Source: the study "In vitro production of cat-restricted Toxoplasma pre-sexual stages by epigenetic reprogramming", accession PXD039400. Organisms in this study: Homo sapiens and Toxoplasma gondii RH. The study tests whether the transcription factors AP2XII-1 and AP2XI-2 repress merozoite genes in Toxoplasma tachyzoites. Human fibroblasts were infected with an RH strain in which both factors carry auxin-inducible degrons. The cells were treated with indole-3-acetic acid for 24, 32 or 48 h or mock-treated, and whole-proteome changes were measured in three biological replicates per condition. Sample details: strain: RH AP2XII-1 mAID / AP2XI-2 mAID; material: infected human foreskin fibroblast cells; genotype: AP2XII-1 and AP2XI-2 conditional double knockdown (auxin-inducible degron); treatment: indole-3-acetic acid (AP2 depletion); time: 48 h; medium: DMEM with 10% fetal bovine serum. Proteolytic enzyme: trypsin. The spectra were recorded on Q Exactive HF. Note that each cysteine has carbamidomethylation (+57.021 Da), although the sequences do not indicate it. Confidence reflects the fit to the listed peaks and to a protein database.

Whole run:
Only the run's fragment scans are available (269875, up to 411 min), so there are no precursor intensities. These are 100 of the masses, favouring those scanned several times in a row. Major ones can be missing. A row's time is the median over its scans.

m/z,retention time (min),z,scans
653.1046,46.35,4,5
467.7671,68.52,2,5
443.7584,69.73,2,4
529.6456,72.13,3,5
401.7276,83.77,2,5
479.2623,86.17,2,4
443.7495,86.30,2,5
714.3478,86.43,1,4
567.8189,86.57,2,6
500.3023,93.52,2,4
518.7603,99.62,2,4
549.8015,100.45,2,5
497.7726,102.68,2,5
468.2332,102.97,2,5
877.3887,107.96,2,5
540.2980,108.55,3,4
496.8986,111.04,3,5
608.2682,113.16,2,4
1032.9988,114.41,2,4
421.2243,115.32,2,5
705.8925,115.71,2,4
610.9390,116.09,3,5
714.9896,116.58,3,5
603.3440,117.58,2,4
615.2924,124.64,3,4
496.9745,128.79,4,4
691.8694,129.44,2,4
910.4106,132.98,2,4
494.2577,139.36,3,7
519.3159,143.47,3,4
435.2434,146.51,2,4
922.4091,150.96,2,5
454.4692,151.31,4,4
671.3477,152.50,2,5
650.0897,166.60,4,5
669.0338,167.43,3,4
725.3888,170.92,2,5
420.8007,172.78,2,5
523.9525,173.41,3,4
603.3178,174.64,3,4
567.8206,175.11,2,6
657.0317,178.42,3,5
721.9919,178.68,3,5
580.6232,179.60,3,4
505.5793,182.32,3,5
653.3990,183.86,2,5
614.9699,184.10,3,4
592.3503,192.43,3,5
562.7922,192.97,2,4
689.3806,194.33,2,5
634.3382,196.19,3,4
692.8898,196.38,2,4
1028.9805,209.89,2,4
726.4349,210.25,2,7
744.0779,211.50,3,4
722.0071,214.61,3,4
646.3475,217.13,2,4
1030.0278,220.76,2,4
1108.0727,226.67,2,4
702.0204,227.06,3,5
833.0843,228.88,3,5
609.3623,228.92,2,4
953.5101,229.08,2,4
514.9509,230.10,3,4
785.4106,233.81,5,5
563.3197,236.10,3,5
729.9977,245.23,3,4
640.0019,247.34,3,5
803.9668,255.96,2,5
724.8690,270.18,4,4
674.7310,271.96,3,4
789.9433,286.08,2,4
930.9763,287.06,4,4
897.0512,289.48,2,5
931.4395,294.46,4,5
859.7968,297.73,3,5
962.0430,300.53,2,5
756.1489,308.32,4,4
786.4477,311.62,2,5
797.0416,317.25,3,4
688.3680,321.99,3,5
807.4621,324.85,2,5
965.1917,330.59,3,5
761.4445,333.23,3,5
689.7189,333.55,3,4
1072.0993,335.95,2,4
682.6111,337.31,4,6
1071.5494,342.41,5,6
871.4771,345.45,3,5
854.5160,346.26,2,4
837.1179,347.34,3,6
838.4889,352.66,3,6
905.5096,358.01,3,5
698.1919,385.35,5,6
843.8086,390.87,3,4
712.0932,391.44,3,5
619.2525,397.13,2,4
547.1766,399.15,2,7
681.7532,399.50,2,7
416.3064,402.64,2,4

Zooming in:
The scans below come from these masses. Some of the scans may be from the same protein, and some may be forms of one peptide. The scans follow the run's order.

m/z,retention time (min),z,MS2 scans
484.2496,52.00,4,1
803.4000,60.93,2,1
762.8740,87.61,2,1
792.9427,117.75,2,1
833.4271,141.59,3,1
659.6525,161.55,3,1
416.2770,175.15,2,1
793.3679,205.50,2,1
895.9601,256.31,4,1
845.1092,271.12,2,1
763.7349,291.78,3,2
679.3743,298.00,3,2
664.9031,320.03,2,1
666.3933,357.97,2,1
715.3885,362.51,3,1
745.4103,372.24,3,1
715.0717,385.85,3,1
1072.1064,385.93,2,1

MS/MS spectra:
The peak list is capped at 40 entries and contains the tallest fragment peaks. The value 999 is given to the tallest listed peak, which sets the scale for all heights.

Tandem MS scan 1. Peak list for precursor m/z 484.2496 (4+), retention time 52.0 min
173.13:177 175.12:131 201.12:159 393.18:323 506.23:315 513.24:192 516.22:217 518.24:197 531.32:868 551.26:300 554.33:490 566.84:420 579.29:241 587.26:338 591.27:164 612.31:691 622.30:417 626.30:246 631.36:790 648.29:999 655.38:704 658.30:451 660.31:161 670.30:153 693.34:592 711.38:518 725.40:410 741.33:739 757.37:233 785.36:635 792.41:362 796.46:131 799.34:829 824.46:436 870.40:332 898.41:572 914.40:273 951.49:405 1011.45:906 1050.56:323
Fragment annotation: y1+ +R = 175.12 | y5+ = 591.27 | y6+ +G = 648.29 | y7+ +H = 785.36 | y7++ = 393.18 | y8+ +E = 914.40 | y9+ +P = 1011.45 | y9++ = 506.23 | y11++ +VL = 612.31 | y16+++ = 579.29 | b7+ = 711.38
Rank 1: VVGRPSDVLPEHGAEESR (good)

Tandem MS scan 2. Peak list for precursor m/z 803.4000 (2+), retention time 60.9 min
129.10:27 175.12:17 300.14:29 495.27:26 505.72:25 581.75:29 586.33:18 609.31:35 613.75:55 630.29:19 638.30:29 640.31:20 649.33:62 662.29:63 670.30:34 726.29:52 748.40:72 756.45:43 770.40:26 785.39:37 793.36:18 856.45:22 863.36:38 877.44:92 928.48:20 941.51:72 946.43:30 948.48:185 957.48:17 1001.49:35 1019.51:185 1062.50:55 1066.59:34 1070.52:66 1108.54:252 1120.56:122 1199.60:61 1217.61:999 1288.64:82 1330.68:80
Fragment annotation: y1+ +R = 175.12 | y6+ = 649.33 | y7+ +V = 748.40 | y8+ +E = 877.44 | y9+ +A = 948.48 | y10+ +A = 1019.51 | y11+ +T = 1120.56 | y12+ +P = 1217.61 | y12++ = 609.31 | y12-H2O+ = 1199.60 | b3-H2O+ = 300.14 | b7-H2O+ = 640.31
Rank 1: VSMAPTAAEVSNVSSR (firm)

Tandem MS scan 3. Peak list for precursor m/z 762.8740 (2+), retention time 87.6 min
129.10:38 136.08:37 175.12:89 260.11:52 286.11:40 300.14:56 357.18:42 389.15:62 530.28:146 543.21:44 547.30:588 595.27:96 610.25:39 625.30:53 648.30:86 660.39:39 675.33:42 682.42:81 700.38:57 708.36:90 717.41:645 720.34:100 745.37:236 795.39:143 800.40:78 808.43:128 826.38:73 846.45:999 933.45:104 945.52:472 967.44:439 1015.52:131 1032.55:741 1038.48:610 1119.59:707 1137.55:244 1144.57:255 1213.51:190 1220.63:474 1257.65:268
Fragment annotation: y1+ +R = 175.12 | y4+ +PQF = 547.30 | y5+ +L = 660.39 | y6+ +G = 717.41 | y7+ +E = 846.45 | y8+ +V = 945.52 | y9+ +S = 1032.55 | y10+ +S = 1119.59 | y11+ +T = 1220.63 | y4-NH3+ = 530.28 | y6-NH3+ = 700.38 | y9-NH3+ = 1015.52 | b3-H2O+ = 286.11
Rank 1: SSETSSVEGLPQFR picked at isotope +1 (firm)

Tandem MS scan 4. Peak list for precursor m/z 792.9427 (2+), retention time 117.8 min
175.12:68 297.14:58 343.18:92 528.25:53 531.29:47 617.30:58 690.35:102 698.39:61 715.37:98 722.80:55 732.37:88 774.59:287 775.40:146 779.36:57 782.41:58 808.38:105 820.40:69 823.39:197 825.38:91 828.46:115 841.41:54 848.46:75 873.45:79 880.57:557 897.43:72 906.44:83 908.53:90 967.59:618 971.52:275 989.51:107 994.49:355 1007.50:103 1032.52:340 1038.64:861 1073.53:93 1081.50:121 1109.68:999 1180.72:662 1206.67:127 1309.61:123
Fragment annotation: y1+ +R = 175.12 | y8+ = 880.57 | y9+ +S = 967.59 | y10+ +A = 1038.64 | y11+ +A = 1109.68 | y12+ +A = 1180.72 | b8+ = 617.30 | b7-H2O+ = 528.25
Rank 1: SASSAAAASPTLLLAPR picked at isotope +1 (good)

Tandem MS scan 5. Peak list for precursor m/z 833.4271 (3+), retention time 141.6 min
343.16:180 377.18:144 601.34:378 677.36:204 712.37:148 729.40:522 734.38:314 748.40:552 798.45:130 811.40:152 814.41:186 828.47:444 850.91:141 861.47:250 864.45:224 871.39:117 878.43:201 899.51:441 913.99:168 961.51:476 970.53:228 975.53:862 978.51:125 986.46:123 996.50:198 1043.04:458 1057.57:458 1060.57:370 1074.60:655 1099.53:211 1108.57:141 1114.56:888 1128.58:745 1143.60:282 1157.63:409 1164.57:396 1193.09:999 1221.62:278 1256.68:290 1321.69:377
Fragment annotation: y6+ = 601.34 | y7+ +Q = 729.40 | y8+ +V = 828.47 | y9+ +A = 899.51 | y10+ +A = 970.53 | y11+ +S = 1057.57 | y18++ = 864.45 | y19++ +V = 913.99 | y20++ +E = 978.51 | y21++ +E = 1043.04 | y24++ +AGD = 1164.57 | y25++ +G = 1193.09 | y7-NH3+ = 712.37
Rank 1: IGAGDEEVGRVEGTASAAVQGANALR (good)

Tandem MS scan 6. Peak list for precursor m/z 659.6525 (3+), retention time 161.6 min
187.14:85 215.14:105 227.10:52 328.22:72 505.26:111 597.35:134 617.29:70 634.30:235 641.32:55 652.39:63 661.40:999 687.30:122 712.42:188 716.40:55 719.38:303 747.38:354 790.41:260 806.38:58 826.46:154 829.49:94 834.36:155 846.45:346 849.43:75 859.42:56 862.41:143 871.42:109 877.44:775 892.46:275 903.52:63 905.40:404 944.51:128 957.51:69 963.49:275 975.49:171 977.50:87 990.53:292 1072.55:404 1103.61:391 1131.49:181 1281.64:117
Fragment annotation: y4+ = 505.26 | y5+ +E = 634.30 | y6+ +L = 747.38 | y7+ +V = 846.45 | y8+ +E = 975.49 | y9+ +P = 1072.55 | b7+ = 687.30 | b8+ +F = 834.36 | b9+ +A = 905.40 | b11+ +PE = 1131.49
Rank 1: KADADGEFAPEVLEAMQR (good)

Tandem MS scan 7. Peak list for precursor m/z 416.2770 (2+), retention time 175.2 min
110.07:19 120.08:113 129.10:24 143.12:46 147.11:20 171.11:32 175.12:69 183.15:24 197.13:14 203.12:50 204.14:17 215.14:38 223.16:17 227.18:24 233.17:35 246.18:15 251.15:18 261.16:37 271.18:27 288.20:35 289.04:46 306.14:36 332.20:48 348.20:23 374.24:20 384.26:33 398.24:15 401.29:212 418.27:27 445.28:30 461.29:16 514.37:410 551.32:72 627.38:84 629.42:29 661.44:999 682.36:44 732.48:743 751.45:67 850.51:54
Fragment annotation: y1+ +R = 175.12 | y2+ +L = 288.20 | y3+ +L = 401.29 | y4+ +L = 514.37 | y5+ +F = 661.44 | y6+ +A = 732.48 | b2+ +VA = 171.11 | y2-NH3+ = 271.18 | y3-NH3+ = 384.26 | a2+ = 143.12 | LL internal = 227.18 | FL-CO internal = 233.17 | FL internal = 261.16 | FLL internal = 374.24 | AFLL internal = 445.28 | imm(F) = 120.08
Rank 1: VAFLLLR (firm)

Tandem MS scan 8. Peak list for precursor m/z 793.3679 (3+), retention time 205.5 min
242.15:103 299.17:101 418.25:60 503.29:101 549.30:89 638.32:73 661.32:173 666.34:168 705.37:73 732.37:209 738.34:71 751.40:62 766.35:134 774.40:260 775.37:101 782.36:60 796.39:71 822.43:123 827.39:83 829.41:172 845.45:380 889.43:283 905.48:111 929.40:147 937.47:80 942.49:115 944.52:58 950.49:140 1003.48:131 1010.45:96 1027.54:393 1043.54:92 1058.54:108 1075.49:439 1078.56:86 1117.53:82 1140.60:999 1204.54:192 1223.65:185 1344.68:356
Fragment annotation: y5+ = 661.32 | y6+ +L = 774.40 | y7+ +D = 889.43 | y9+ +GE = 1075.49 | y10+ +E = 1204.54
Rank 1: ADAAADATLLEEEGEDLDELER picked at isotope +3 (tentative)

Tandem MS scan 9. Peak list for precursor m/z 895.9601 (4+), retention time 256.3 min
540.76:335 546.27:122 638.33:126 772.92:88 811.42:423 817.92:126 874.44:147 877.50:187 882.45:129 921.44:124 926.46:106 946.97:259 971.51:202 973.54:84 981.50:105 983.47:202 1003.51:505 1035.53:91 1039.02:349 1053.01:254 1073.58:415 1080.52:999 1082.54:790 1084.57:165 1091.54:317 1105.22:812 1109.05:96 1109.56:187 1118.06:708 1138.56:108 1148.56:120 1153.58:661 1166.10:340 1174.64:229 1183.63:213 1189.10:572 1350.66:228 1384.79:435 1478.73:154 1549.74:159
Fragment annotation: y9+ = 811.42 | y10+ +D = 926.46 | y11+ +G = 983.47 | y12+ +P = 1080.52 | y12++ = 540.76 | y17++ = 817.92 | y18++ +E = 882.45 | y19++ +E = 946.97 | y20++ +L = 1003.51 | y21++ +A = 1039.02 | y22++ +S = 1082.54 | y23++ +A = 1118.06 | y24++ +A = 1153.58 | y25++ +A = 1189.10 | y35+++ = 1105.22 | b12+ = 1091.54 | y23-H2O++ = 1109.05 | y23-NH3++ = 1109.56
Rank 1: LGPPPSSSPEAALAAASALEEGRDLLPGDGGGLSAHGR (good)

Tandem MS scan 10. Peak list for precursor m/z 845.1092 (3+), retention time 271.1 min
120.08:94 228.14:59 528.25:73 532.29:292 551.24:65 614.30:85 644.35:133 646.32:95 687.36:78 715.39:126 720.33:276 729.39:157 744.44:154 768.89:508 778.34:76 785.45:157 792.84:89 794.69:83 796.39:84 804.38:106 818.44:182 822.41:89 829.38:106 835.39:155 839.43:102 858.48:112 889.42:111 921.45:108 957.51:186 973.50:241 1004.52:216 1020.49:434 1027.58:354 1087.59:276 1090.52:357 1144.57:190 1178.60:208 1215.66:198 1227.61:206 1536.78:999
Fragment annotation: y8+ = 720.33 | y12+ = 1090.52 | y13++ +H = 614.30 | y16+ +PVL = 1536.78 | y16++ = 768.89 | y17++ +V = 818.44 | b2+ +VQ = 228.14 | y23-NH3++ = 1144.57
Rank 1: VQN[Deamidated]LQEALVPVLHAALDGGTSGGER picked at isotope +1 (fair) / VQNLQ[Deamidated]EALVPVLHAALDGGTSGGER picked at isotope +1 (speculative) / VQNLQEALVPVLHAALDGGTSGGER picked at isotope +2 (speculative)
Deamidation and a 13C precursor both add about 1 Da.

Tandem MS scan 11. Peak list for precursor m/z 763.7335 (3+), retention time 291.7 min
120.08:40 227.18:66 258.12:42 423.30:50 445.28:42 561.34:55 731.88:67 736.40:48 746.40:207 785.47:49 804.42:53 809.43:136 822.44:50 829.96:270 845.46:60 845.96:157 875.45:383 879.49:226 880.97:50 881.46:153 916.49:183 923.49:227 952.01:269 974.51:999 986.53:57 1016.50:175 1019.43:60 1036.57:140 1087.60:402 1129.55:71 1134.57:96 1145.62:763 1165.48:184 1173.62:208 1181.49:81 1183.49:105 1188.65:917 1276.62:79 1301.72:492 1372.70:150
Fragment annotation: y5+ = 561.34 | y8+ +SSS = 822.44 | y9+ +T = 923.49 | y10+ +L = 1036.57 | y11+ +H = 1173.62 | y13+ +AQ = 1372.70 | y14++ +V = 736.40 | y16++ +AF = 845.46 | y17++ +A = 880.97 | y18++ +A = 916.49 | y19++ +A = 952.01 | y8-H2O+ = 804.42 | imm(F) = 120.08
Rank 1: GTVEAAAAFVAQHLTSSSPFAVK (firm)

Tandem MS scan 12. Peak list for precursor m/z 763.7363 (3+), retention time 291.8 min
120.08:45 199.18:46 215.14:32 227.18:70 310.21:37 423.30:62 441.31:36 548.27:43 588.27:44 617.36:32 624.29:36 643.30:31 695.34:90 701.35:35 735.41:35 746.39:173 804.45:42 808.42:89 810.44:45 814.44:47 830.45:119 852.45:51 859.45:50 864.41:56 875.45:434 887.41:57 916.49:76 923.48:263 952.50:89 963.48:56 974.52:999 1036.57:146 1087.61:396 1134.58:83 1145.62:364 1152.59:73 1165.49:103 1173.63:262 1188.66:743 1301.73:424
Same precursor as scan 11 and at about the same time. The peaks in common include scan 11's y9+, y10+, y11+ and y18++.
Fragment annotation: y7+ = 735.41 | y9+ +TS = 923.48 | y10+ +L = 1036.57 | y11+ +H = 1173.63 | y18++ = 916.49 | imm(F) = 120.08
Rank 1: GTVEAAAAFVAQHLTSSSPFAVK (tentative)

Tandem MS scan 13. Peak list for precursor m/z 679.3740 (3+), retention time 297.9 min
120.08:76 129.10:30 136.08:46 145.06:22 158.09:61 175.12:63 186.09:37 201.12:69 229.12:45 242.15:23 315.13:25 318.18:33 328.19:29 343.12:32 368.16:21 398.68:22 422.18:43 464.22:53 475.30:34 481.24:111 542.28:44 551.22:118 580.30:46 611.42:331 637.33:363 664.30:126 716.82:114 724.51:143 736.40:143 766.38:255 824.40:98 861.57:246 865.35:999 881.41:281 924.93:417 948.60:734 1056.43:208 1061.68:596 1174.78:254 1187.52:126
Fragment annotation: y1+ +R = 175.12 | y5+ = 611.42 | y6+ +L = 724.51 | y7+ +H = 861.57 | y8+ +S = 948.60 | y9+ +L = 1061.68 | y10+ +L = 1174.78 | b2+ +SG = 145.06 | y1-NH3+ = 158.09 | b4-H2O+ = 343.12
Rank 1: SGDTEGDSLLLSHLPLLLR (good)

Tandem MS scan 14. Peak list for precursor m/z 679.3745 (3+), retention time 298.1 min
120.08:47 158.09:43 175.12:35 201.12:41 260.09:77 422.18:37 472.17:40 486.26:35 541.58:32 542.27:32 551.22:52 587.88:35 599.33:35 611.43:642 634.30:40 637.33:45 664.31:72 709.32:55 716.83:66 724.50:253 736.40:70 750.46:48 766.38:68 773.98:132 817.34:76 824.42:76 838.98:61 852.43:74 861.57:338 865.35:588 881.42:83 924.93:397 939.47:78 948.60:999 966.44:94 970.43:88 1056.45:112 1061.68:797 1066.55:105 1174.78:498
Same precursor as scan 13 and at about the same time. Shared peaks include that scan's y1+, y5+, y6+, y7+, y8+, y9+ and y10+.
Fragment annotation: y1+ +R = 175.12 | y5+ = 611.43 | y6+ +L = 724.50 | y7+ +H = 861.57 | y8+ +S = 948.60 | y9+ +L = 1061.68 | y10+ +L = 1174.78 | y10++ = 587.88 | y14++ = 773.98 | b3+ +SGD = 260.09 | y1-NH3+ = 158.09 | b5-H2O+ = 472.17 | SL internal = 201.12
Rank 1: SGDTEGDSLLLSHLPLLLR (firm)

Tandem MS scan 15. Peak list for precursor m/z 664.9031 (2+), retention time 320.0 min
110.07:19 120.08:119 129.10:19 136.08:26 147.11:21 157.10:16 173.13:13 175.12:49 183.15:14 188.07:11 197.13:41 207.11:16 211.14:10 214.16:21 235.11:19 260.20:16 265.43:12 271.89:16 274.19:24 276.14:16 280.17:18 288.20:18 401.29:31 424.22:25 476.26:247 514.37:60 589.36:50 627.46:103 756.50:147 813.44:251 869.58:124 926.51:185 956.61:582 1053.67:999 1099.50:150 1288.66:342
Fragment annotation: y1+ +R = 175.12 | y2+ +L = 288.20 | y3+ +L = 401.29 | y4+ +L = 514.37 | y5+ +L = 627.46 | y6+ +E = 756.50 | y7+ +L = 869.58 | y8+ +S = 956.61 | y9+ +P = 1053.67 | b3+ +GAF = 276.14 | imm(F) = 120.08
Rank 1: GAFPSLELLLLR (firm)

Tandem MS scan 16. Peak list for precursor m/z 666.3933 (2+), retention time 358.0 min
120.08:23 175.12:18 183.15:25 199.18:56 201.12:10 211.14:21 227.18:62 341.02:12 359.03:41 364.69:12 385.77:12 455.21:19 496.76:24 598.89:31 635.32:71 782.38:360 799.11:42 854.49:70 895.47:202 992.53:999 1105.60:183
Fragment annotation: y1+ +R = 175.12 | y5+ = 635.32 | y6+ +F = 782.38 | y7+ +L = 895.47 | y8+ +P = 992.53 | y8++ = 496.76 | y9+ +L = 1105.60 | b2+ +LL = 227.18 | a2+ = 199.18 | LP-CO internal = 183.15 | SL internal = 201.12 | LP internal = 211.14 | imm(F) = 120.08
Rank 1: LLLPLFSLMER (firm)

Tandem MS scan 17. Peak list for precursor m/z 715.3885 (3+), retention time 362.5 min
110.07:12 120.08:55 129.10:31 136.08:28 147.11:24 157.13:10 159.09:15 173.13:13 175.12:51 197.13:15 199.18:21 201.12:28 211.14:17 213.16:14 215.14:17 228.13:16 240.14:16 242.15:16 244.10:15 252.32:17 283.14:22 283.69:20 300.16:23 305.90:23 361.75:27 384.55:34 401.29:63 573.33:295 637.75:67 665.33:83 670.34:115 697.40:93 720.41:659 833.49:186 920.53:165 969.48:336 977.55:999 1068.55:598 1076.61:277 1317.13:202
Fragment annotation: y1+ +R = 175.12 | y3+ +LL = 401.29 | y5+ +GD = 573.33 | y6+ +F = 720.41 | y7+ +L = 833.49 | y8+ +S = 920.53 | y9+ +G = 977.55 | y10+ +V = 1076.61 | b2+ +LQ = 242.15 | b5+ +HQY = 670.34 | b8+ +LEG = 969.48 | b9+ +V = 1068.55 | SL-CO internal = 173.13 | SL internal = 201.12 | LEG internal = 300.16 | imm(H) = 110.07 | imm(F) = 120.08 | imm(Y) = 136.08
Rank 1: LQHQYLEGVVGSLFGDLLR (firm)

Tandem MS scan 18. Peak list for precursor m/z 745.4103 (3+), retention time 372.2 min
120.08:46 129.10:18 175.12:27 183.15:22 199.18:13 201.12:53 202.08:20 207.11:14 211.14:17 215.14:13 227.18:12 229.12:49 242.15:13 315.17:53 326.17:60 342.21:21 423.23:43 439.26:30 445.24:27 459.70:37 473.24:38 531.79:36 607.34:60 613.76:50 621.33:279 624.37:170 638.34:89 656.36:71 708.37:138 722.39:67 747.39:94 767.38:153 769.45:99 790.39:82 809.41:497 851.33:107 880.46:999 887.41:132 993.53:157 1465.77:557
Fragment annotation: y1+ +R = 175.12 | y3+ +FT = 423.23 | y5+ +PT = 621.33 | y6+ +S = 708.37 | y7+ +T = 809.41 | y8+ +A = 880.46 | y9+ +I = 993.53 | y13+ = 1465.77 | b2+ +DI = 229.12 | b6+ = 656.36 | b7+ +L = 769.45 | b6-H2O+ = 638.34 | a2+ = 201.12 | LP-CO internal = 183.15 | IL-CO internal = 199.18 | SN internal = 202.08 | LP internal = 211.14 | IL internal = 227.18 | LSN internal = 315.17 | PLD internal = 326.17 | LPLD internal = 439.26 | PLDF internal = 473.24 | imm(F) = 120.08
Rank 1: DILSNLLPLDFIATSPTFTR (firm)

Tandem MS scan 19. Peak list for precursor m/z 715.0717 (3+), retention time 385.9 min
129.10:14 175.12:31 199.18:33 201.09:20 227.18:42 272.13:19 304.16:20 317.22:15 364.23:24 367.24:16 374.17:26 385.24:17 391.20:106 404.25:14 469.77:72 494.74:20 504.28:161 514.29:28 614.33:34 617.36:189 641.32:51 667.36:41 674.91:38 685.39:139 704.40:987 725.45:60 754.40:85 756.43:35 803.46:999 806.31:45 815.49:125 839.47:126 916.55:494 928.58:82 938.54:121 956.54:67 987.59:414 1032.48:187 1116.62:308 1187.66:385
Fragment annotation: y1+ +R = 175.12 | y2+ +E = 304.16 | y3+ +S = 391.20 | y4+ +L = 504.28 | y5+ +L = 617.36 | y6+ +S = 704.40 | y7+ +V = 803.46 | y8+ +L = 916.55 | y9+ +A = 987.59 | y10+ +E = 1116.62 | y11+ +A = 1187.66 | b2+ +LL = 227.18 | b4+ +AS = 385.24 | b7+ +TQA = 685.39 | b8+ +A = 756.43 | b10+ +TV = 956.54 | y3-NH3+ = 374.17 | b4-H2O+ = 367.24 | b9-H2O+ = 839.47 | b10-H2O+ = 938.54 | a2+ = 199.18 | AE internal = 201.09 | AEA internal = 272.13
Rank 1: LLASTQAATVAEALVSLLSER (firm)

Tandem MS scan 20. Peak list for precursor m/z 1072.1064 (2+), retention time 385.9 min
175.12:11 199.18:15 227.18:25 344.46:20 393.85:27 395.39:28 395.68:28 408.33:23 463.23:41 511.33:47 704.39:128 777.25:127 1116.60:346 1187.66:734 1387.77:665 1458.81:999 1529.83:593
Same neutral mass as scan 19, in a different charge state and at about the same time. Recurring here: that scan's b2+, y1+, y6+ and y11+.
Fragment annotation: y1+ +R = 175.12 | y6+ = 704.39 | y11+ = 1187.66 | y13+ +TV = 1387.77 | y14+ +A = 1458.81 | y15+ +A = 1529.83 | b2+ +LL = 227.18 | a2+ = 199.18
Rank 1: LLASTQAATVAEALVSLLSER (good)

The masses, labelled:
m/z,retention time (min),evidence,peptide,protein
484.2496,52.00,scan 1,VVGRPSDVLPEHGAEESR,"Transporter, major facilitator family protein (A0A7J6KFS2)"
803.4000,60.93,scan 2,VSMAPTAAEVSNVSSR,"Transporter, major facilitator family protein (A0A7J6KFS2)"
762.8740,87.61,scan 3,SSETSSVEGLPQFR picked at isotope +1,"Transporter, major facilitator family protein (A0A7J6KFS2)"
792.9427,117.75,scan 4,SASSAAAASPTLLLAPR picked at isotope +1,Uncharacterized protein (A0A7J6KEL3)
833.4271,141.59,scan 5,IGAGDEEVGRVEGTASAAVQGANALR,"Transporter, major facilitator family protein (A0A7J6KFS2)"
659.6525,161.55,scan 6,KADADGEFAPEVLEAMQR,"Transporter, major facilitator family protein (A0A7J6KFS2)"
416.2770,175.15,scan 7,VAFLLLR,Uncharacterized protein (A0A7J6KEL3)
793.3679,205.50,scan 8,ADAAADATLLEEEGEDLDELER picked at isotope +3 (uncertain),"Transporter, major facilitator family protein (A0A7J6KFS2), if the peptide is right"
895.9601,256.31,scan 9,LGPPPSSSPEAALAAASALEEGRDLLPGDGGGLSAHGR,"Transporter, major facilitator family protein (A0A7J6KFS2)"
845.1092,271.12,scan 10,VQN[Deamidated]LQEALVPVLHAALDGGTSGGER picked at isotope +1 (uncertain),Uncharacterized protein (A0A7J6KEL3)
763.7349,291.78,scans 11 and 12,GTVEAAAAFVAQHLTSSSPFAVK,Uncharacterized protein (A0A7J6KEL3)
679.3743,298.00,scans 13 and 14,SGDTEGDSLLLSHLPLLLR,Uncharacterized protein (A0A7J6KEL3)
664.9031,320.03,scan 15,GAFPSLELLLLR,Uncharacterized protein (A0A7J6KEL3)
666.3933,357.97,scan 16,LLLPLFSLMER,Uncharacterized protein (A0A7J6KEL3)
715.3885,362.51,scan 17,LQHQYLEGVVGSLFGDLLR,Uncharacterized protein (A0A7J6KEL3)
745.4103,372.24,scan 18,DILSNLLPLDFIATSPTFTR,"Transporter, major facilitator family protein (A0A7J6KFS2)"
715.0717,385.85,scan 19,LLASTQAATVAEALVSLLSER,Uncharacterized protein (A0A7J6KEL3)
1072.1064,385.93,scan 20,LLASTQAATVAEALVSLLSER,Uncharacterized protein (A0A7J6KEL3)

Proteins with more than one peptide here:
- Scans 1, 2, 3, 5, 6, 9 and 18: 7 peptides of Transporter, major facilitator family protein (TGRH88_004650, A0A7J6KFS2, Toxoplasma gondii). These scans cover residues 100-115, 197-214, 227-244, 585-610, 620-633, 635-654 and 729-766 of its 1302 residues. Scan 8 may belong here too.
- Scans 4, 7, 10, 11, 13, 14, 15, 16, 17, 19 and 20: 9 peptides of Uncharacterized protein (TGRH88_003180, A0A7J6KEL3, Toxoplasma gondii). These scans cover residues 79-95, 921-931, 1498-1504, 1526-1544, 1854-1865, 2076-2098, 2684-2704, 2933-2951 and 3156-3180 of its 3218 residues. Scan 12 may belong here too.